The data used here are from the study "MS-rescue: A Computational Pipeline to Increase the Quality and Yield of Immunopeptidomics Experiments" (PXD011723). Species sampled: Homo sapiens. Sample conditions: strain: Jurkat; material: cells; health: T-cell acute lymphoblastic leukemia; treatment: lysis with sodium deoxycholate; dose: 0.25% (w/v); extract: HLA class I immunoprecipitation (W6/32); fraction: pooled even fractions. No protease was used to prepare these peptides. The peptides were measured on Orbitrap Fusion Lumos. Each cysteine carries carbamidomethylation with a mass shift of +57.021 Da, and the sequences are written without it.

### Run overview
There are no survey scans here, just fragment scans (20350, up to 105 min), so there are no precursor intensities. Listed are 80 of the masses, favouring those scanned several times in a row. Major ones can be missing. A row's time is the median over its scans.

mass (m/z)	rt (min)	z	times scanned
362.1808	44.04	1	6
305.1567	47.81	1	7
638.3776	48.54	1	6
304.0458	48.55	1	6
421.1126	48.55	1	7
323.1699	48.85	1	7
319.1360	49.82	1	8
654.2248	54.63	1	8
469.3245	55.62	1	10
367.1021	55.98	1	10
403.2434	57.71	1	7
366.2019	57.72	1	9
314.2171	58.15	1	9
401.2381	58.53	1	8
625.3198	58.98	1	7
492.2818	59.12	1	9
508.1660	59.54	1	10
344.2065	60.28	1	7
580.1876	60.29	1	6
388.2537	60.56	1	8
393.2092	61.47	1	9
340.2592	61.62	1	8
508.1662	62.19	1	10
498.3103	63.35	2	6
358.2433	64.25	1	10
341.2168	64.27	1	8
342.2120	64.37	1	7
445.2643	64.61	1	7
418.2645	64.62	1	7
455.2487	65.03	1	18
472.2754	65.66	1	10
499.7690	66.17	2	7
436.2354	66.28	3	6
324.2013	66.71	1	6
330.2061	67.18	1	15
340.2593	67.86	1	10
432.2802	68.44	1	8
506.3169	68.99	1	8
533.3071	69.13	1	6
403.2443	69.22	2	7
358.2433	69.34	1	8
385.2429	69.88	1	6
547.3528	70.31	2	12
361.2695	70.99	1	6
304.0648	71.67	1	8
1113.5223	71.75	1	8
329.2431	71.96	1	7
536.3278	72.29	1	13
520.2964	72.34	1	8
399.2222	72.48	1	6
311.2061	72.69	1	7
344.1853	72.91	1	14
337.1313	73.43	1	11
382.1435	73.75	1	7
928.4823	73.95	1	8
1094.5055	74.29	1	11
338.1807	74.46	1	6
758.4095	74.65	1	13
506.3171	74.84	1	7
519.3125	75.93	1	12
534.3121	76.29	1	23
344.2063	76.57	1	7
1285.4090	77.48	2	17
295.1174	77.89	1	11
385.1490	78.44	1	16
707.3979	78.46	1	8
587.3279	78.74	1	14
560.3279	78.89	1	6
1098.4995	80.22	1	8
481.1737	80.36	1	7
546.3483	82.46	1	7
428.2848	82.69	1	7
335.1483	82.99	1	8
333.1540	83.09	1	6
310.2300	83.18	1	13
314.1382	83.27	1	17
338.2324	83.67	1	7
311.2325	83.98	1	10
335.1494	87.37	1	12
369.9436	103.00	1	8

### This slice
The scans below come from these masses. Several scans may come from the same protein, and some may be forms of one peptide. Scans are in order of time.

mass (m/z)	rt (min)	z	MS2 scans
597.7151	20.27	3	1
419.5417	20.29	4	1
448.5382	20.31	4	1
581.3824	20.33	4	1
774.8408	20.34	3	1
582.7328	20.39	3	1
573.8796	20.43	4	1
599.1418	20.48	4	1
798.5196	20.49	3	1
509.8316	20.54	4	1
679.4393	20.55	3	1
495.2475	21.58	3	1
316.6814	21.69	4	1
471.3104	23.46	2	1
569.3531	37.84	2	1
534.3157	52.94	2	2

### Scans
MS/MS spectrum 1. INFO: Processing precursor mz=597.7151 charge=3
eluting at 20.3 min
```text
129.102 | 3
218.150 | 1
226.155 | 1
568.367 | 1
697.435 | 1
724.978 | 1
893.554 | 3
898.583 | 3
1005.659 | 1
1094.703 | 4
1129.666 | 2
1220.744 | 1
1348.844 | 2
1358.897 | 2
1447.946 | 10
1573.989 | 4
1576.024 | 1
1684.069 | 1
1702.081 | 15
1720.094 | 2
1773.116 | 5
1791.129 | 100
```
Likeliest peptide: GGTKPKKPVGAAKKPKKA, strong, 90%
Source protein: Histone H1.2 (H1-2, P16403)
Peak annotations:
1791.129 precursor
1702.081 b17
1447.946 y14
1573.989 b16
1094.703 y11
893.554 b9
898.583 y9
1348.844 b14
697.435 b7
1220.744 b13
1684.069 b17-H2O
218.150 y2

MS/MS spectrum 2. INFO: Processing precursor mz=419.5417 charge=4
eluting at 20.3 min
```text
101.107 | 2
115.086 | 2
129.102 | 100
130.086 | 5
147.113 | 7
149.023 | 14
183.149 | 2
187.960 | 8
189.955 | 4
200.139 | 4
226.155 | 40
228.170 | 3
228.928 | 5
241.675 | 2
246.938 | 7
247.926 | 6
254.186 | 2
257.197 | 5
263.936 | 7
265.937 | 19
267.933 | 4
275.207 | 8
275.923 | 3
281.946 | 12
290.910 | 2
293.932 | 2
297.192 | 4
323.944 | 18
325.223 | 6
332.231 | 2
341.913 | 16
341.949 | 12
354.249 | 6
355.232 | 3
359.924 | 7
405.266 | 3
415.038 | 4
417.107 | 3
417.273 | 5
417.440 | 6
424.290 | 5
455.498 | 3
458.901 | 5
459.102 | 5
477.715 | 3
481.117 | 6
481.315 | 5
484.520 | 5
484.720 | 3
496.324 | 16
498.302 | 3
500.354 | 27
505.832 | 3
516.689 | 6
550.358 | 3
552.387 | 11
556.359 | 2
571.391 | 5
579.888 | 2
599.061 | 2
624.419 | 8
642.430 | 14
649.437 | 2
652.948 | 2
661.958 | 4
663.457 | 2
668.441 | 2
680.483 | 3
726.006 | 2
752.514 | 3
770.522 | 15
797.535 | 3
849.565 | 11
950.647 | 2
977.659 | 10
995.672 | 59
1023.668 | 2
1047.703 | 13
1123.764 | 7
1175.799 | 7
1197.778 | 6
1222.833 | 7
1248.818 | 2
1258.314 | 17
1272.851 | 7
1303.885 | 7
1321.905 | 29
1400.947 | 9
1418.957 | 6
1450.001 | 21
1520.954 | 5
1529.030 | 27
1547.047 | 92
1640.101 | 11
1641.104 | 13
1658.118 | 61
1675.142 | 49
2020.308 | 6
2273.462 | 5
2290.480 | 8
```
Likeliest peptide: KPKVVKPKKAAPKKK, very strong, 99%
Source protein: Histone H1.2 (H1-2, P16403)
Peak annotations:
129.102 y1-H2O
1547.047 y14
995.672 y9
1675.142 precursor
226.155 b2
1321.905 y12
1529.030 b14
500.354 y4
1450.001 y13
496.324 internal-PKKAA
770.522 y7
642.430 y6
552.387 b5
1400.947 b13
275.207 y2
1123.764 y10
147.113 y1
1222.833 y11
1272.851 b12
1175.799 b11
325.223 internal-PKV
354.249 b3
130.086 y1-NH3
257.197 y2-H2O
571.391 y5
424.290 internal-PKVV
415.038 precursor-H2O^4
297.192 internal-APK
680.483 b6
649.437 internal-PKVVKP
101.107 a1
663.457 b6-NH3
579.888 b11-NH3^2
652.948 y12-NH3^2
332.231 b6-NH3^2

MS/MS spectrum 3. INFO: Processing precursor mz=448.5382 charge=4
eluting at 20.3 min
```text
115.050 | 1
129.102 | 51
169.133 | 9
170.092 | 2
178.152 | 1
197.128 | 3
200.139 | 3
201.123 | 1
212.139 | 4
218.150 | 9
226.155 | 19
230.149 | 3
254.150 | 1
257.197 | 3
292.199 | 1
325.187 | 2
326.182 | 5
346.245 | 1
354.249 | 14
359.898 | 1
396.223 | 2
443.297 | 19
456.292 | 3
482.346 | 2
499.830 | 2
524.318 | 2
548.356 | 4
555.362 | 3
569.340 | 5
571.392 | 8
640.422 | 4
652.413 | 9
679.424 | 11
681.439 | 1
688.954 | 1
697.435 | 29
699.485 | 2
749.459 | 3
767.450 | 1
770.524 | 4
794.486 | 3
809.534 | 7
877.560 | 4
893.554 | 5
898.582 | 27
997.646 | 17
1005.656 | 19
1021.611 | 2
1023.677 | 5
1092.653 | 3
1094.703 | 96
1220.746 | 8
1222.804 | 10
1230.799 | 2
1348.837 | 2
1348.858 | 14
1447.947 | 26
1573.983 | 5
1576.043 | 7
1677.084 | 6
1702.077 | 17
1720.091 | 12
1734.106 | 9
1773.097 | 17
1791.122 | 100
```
The same neutral mass as scan 1, in a different charge state and at about the same time. Shared peaks include that scan's b13, b14, b16, b17, y2, y9, y11 and y14.
Likeliest peptide: GGTKPKKPVGAAKKPKKA, very strong, 99%
Source protein: Histone H1.2 (H1-2, P16403)
Peak annotations:
1791.122 precursor
1094.703 y11
697.435 b7
898.582 y9
1447.947 y14
226.155 internal-KP
443.297 y4
997.646 y10
1702.077 b17
354.249 internal-KPK
679.424 b7-H2O
1222.804 y12
169.133 internal-PV-CO
1734.106 y17
218.150 y2
571.392 y5
1220.746 b13
1576.043 y15
1677.084 y16
1573.983 b16
569.340 b6
326.182 b4-H2O
893.554 b9
212.139 internal-TK-H2O
770.524 y7
794.486 b8
257.197 internal-KK
197.128 internal-PV
1092.653 b12
230.149 internal-TK
200.139 y2-H2O
524.318 internal-PVGAAK
1348.837 b14
1021.611 b11
482.346 internal-KPKK
396.223 internal-PVGAA
699.485 y6
325.187 internal-PVGA
254.150 internal-PVG
346.245 y3
115.050 b2
201.123 y2-NH3

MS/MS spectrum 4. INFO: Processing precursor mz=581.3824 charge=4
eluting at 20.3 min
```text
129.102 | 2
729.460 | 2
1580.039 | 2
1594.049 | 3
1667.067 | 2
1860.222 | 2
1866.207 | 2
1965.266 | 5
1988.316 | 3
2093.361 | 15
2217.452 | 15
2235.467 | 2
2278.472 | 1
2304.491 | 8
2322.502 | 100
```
Likeliest peptide: TKKVAKSPKKAKVAKPKKAAKS, strong, 90%
Source protein: Histone H1.2 (H1-2, P16403)
Peak annotations:
2322.502 precursor
2093.361 y20
2217.452 b21
1965.266 y19
1594.049 b15
1866.207 y18
1667.067 y16
1580.039 y15
729.460 y7

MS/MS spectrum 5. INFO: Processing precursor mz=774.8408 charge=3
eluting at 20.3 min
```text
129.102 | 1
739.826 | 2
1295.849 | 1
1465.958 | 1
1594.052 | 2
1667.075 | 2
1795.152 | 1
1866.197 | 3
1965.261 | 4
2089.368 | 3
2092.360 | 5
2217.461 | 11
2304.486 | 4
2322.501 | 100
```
Same neutral mass as scan 4, at another charge and at about the same time. Recurring here: that scan's b15, b21, y16, y18 and y19.
Likeliest peptide: TKKVAKSPKKAKVAKPKKAAKS, strong, 90%
Source protein: Histone H1.2 (H1-2, P16403)
Peak annotations:
2322.501 precursor
2217.461 b21
1965.261 y19
1866.197 y18
2089.368 b20
1667.075 y16
1594.052 b15
1795.152 y17
1465.958 b14
1295.849 b12

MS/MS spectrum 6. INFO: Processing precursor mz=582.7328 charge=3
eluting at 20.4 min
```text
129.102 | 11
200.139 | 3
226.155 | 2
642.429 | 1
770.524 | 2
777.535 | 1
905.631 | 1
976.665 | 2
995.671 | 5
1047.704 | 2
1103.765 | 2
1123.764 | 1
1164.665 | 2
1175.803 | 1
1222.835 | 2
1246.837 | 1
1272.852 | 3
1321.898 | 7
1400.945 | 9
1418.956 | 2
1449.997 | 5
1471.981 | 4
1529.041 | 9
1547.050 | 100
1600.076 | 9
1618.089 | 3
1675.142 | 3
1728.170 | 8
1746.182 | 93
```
Against scan 2, this peptide measures about 71.04 Da heavier. Shared peaks include scan 2's y6, y7, y9, y10, y11, y12, y13 and y14. Moved by the same mass: scan 2's b11 to 1246.837 (b12 here), b13 to 1471.981 (b14 here), b14 to 1600.076 (b15 here).
Likeliest peptide: AKPKVVKPKKAAPKKK, very strong, 99%
Source protein: Histone H1.2 (H1-2, P16403)
Peak annotations:
1547.050 y14
1746.182 precursor
129.102 y1-H2O
1600.076 b15
1321.898 y12
995.671 y9
1449.997 y13
1471.981 b14
200.139 b2
1675.142 y15
976.665 b9
1222.835 y11
226.155 internal-KP
770.524 y7
642.429 y6
1123.764 y10
1246.837 b12
1175.803 b11

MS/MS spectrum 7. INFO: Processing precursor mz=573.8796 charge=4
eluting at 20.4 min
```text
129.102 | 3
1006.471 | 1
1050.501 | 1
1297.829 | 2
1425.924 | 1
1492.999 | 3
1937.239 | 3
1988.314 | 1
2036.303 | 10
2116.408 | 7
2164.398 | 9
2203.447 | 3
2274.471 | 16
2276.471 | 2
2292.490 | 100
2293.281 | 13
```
Likeliest peptide: KKVAKSPKKAKVAKPKKAAKSA, strong, 90%
Source protein: Histone H1.2 (H1-2, P16403)
Peak annotations:
2292.490 precursor
2036.303 y20
2164.398 y21
2116.408 b20
2203.447 b21
1492.999 b14
129.102 b2^2
1937.239 y19
1297.829 y13
1988.314 b19
1425.924 y14

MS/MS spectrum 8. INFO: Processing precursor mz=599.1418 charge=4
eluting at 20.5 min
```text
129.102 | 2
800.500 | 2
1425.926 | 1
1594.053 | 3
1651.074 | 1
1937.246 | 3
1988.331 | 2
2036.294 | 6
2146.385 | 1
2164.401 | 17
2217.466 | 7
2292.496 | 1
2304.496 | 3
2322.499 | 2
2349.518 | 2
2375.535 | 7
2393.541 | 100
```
Against scan 5, the neutral mass is about 71.04 Da heavier. The peaks in common include that scan's b15 and b21. Shifted by that mass: that scan's y18 to 1937.246 (y19 here), y19 to 2036.294 (y20 here).
Likeliest peptide: TKKVAKSPKKAKVAKPKKAAKSA, strong, 90%
Source protein: Histone H1.2 (H1-2, P16403)
Peak annotations:
2393.541 precursor
2164.401 y21
2217.466 b21
2036.294 y20
1937.246 y19
2304.496 b22
1594.053 b15
800.500 y8
1651.074 y16
2292.496 y22
2146.385 y21-H2O
1425.926 y14

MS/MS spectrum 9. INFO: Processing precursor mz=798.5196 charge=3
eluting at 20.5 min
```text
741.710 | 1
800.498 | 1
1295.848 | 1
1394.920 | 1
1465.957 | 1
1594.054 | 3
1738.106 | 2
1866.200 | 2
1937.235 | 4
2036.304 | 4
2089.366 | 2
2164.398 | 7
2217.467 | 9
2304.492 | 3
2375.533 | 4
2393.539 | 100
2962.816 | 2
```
Same neutral mass as scan 8, in a different charge state and at about the same time. Shared peaks include that scan's b15, b21, b22, y8, y19, y20 and y21.
Likeliest peptide: TKKVAKSPKKAKVAKPKKAAKSA, very strong, 99%
Source protein: Histone H1.2 (H1-2, P16403)
Peak annotations:
2393.539 precursor
2217.467 b21
2164.398 y21
2036.304 y20
1937.235 y19
2304.492 b22
1594.054 b15
1738.106 y17
2089.366 b20
1866.200 y18
1394.920 b13
800.498 y8
1295.848 b12
1465.957 b14

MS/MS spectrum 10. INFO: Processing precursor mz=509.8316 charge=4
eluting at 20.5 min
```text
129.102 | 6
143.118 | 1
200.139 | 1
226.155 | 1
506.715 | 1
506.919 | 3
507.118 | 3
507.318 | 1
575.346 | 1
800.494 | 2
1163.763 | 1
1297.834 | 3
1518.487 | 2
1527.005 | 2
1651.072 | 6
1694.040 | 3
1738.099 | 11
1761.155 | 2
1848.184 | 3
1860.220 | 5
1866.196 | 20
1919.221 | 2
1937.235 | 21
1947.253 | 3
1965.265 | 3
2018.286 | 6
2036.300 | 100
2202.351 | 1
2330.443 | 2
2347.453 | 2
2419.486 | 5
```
Compared with scan 7, the neutral mass is about 256.19 Da lighter. The peaks in common include that scan's y13 and y19. Shifted by that mass: that scan's b20 to 1860.220 (b18 here), b21 to 1947.253 (b19 here).
Likeliest peptide: VAKSPKKAKVAKPKKAAKSA, strong, 90%
Source protein: Histone H1.2 (H1-2, P16403)
Peak annotations:
2036.300 precursor
1937.235 y19
1866.196 y18
1738.099 y17
1651.072 y16
1860.220 b18
1947.253 b19
1848.184 y18-H2O
1297.834 y13
1919.221 y19-H2O
800.494 y8
143.118 a2
575.346 y6

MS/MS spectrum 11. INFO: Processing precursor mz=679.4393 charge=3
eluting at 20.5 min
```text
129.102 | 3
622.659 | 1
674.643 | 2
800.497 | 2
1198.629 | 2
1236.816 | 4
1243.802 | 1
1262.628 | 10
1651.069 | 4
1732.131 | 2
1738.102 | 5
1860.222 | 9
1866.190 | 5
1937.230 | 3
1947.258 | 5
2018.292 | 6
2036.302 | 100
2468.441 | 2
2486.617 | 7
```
Same neutral mass as scan 10, at another charge and at about the same time. Shared peaks include that scan's b18, b19, y8, y16, y17, y18 and y19.
Likeliest peptide: VAKSPKKAKVAKPKKAAKSA, strong, 90%
Source protein: Histone H1.2 (H1-2, P16403)
Peak annotations:
2036.302 precursor
1860.222 b18
1866.190 y18
1947.258 b19
1738.102 y17
1651.069 y16
1236.816 b12
1937.230 y19
800.497 y8
1732.131 b17

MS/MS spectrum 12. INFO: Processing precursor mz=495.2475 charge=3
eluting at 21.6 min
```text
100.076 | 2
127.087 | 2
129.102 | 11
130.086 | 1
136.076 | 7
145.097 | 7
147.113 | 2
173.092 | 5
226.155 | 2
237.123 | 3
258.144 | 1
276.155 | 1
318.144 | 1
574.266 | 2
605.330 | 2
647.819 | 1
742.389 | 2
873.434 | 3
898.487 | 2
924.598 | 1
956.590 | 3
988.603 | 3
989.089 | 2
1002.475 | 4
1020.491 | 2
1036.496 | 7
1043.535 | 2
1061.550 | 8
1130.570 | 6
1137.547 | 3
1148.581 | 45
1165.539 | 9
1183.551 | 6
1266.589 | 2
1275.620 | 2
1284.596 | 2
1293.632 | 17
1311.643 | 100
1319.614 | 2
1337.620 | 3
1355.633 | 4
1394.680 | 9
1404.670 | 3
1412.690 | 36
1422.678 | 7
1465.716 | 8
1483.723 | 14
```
Likeliest peptide: ATYSYRHGSGKEK, very strong, 99%
Source protein: Chromatin accessibility complex protein 1 (CHRAC1, Q9NRG0)
Peak annotations:
1311.643 y11
1148.581 y10
1412.690 y12
1293.632 y11-H2O
1483.723 precursor
129.102 y1-H2O
1394.680 y12-H2O
1061.550 y9
136.076 immonium Y
145.097 a2
1130.570 y10-H2O
173.092 b2
1337.620 b12
1319.614 b12-H2O
147.113 y1
605.330 y6
898.487 y8
1043.535 y9-H2O
742.389 y7
276.155 y2
258.144 y2-H2O
318.144 b3-H2O
130.086 y1-NH3

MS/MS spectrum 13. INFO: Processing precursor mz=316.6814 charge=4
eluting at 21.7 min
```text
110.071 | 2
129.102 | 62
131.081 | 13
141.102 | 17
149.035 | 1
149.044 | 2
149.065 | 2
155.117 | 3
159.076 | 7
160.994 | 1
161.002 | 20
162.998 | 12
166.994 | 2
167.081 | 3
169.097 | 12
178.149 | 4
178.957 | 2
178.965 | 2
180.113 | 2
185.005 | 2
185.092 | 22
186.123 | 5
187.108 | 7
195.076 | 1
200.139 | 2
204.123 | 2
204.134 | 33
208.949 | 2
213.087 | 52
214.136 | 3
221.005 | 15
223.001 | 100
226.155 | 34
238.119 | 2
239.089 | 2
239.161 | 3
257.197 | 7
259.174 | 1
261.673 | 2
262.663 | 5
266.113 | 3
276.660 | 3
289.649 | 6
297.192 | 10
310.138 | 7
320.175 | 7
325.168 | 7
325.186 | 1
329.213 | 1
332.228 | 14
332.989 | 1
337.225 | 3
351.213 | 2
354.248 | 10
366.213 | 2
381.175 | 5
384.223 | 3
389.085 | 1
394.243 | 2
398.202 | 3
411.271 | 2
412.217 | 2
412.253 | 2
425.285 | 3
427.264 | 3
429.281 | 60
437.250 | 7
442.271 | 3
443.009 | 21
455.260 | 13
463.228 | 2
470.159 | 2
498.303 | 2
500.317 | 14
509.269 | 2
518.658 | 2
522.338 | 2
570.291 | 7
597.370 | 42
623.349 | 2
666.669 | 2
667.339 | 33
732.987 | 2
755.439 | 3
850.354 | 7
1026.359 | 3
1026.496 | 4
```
Likeliest peptide: PDPAKSAPAPKKG, very strong, 99%
Source protein: Histone H2B type 1-H (H2BC9, Q93079) (or a close relative)
Peak annotations:
429.281 y4
213.087 b2
597.370 y6
204.134 y2
667.339 b7
185.092 a2
500.317 y5
332.228 y3
455.260 internal-PAKSA
297.192 internal-PAK
354.248 internal-PKK
325.168 b7-H2O^2
187.108 y2-NH3
310.138 b3
289.649 b6-H2O^2
381.175 b4
186.123 y2-H2O
384.223 internal-PAKS
755.439 y8
425.285 internal-APKK
442.271 y9^2
412.217 internal-DPAK
351.213 y11^3
412.253 y4-NH3
509.269 b5
522.338 internal-PAPKK
394.243 internal-PAPK
411.271 y4-H2O
195.076 b2-H2O

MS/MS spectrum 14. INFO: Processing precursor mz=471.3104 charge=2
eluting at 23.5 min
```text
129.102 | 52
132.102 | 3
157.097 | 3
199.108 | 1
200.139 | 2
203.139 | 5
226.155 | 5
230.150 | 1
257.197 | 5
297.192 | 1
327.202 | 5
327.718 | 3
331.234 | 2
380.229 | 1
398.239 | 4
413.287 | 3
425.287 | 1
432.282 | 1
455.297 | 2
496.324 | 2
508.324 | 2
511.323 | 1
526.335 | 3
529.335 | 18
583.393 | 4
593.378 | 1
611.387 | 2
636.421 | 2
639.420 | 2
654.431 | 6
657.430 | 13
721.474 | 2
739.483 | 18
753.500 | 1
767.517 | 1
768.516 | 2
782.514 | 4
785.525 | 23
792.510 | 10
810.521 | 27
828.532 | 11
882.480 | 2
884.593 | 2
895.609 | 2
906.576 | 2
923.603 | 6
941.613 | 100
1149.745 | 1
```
Likeliest peptide: GVKKPTKAL, very strong, 99%
Source protein: Branched-chain-amino-acid aminotransferase, cytosolic (BCAT1, P54687)
Peak annotations:
941.613 precursor
129.102 a2
810.521 b8
785.525 y7
529.335 y5
739.483 b7
657.430 y6
792.510 b8-H2O
203.139 y2
257.197 a3
226.155 internal-KP
327.202 internal-KPT
583.393 a6
398.239 internal-PTKA
413.287 b4
157.097 b2
132.102 y1
455.297 internal-KKPT
331.234 y3
721.474 b7-H2O
200.139 internal-KA
639.420 y6-H2O
884.593 y8
611.387 b6
593.378 b6-H2O
199.108 internal-PT
767.517 y7-H2O
297.192 b6-H2O^2
432.282 y4
511.323 y5-H2O
230.150 internal-TK

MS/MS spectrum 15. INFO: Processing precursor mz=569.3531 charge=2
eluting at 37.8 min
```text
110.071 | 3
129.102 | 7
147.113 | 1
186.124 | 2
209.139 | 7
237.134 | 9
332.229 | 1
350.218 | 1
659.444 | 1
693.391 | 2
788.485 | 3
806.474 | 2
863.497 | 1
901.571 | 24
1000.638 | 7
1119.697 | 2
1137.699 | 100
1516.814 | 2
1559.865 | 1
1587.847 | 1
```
Likeliest peptide: HVIETLIGKK, very strong, 99%
Source protein: T-complex protein 1 subunit epsilon (CCT5, P48643)
Peak annotations:
1137.699 precursor
901.571 y8
237.134 b2
129.102 y1-H2O
209.139 a2
1000.638 y9
788.485 y7
110.071 immonium H
806.474 b7
693.391 b6
863.497 b8
659.444 y6
332.229 y3
147.113 y1
350.218 b3

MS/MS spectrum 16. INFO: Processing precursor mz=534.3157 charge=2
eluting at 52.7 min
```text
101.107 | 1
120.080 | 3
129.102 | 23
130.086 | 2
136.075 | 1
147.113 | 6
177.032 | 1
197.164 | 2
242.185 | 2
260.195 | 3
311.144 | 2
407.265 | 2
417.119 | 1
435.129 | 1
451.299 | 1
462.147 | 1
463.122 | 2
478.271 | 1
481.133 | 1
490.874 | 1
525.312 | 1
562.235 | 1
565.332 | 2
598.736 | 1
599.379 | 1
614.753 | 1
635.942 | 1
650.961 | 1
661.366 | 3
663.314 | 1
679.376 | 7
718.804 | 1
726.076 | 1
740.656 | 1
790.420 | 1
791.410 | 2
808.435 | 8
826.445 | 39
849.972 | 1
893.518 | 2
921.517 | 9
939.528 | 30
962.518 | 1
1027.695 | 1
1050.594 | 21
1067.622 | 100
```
Likeliest peptide: KLFNGTFLK, very strong, 99%
Source protein: Vacuolar fusion protein CCZ1 homolog (CCZ1, P86791)
Peak annotations:
1067.622 precursor
826.445 y7
939.528 y8
129.102 y1-H2O
921.517 b8
808.435 b7
679.376 y6
147.113 y1
661.366 b6
120.080 immonium F
260.195 y2
242.185 b2
130.086 y1-NH3
565.332 y5
791.410 b7-NH3
407.265 y3
893.518 a8
101.107 a1
790.420 b7-H2O
525.312 precursor-H2O^2

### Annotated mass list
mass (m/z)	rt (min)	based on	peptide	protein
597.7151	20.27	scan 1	GGTKPKKPVGAAKKPKKA	H1-2
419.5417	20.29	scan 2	KPKVVKPKKAAPKKK	H1-2
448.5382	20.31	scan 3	GGTKPKKPVGAAKKPKKA	H1-2
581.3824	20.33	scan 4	TKKVAKSPKKAKVAKPKKAAKS	H1-2
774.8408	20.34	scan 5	TKKVAKSPKKAKVAKPKKAAKS	H1-2
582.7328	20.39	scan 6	AKPKVVKPKKAAPKKK	H1-2
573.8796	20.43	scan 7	KKVAKSPKKAKVAKPKKAAKSA	H1-2
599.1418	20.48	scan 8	TKKVAKSPKKAKVAKPKKAAKSA	H1-2
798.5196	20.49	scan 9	TKKVAKSPKKAKVAKPKKAAKSA	H1-2
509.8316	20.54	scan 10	VAKSPKKAKVAKPKKAAKSA	H1-2
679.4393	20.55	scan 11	VAKSPKKAKVAKPKKAAKSA	H1-2
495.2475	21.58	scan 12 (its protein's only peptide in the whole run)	ATYSYRHGSGKEK	CHRAC1 (rests on one peptide)
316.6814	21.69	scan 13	PDPAKSAPAPKKG	H2BC9 (or a close relative)
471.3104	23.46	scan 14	GVKKPTKAL	BCAT1
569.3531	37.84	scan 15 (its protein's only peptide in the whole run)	HVIETLIGKK	CCT5 (rests on one peptide)
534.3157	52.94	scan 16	KLFNGTFLK	CCZ1

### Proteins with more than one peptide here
- Scans 1, 2, 3, 4, 5, 6, 7, 8, 9, 10 and 11: 7 peptides of Histone H1.2 (H1-2, P16403). These scans cover residues 124-141, 167-189 and 198-213 of its 213 residues.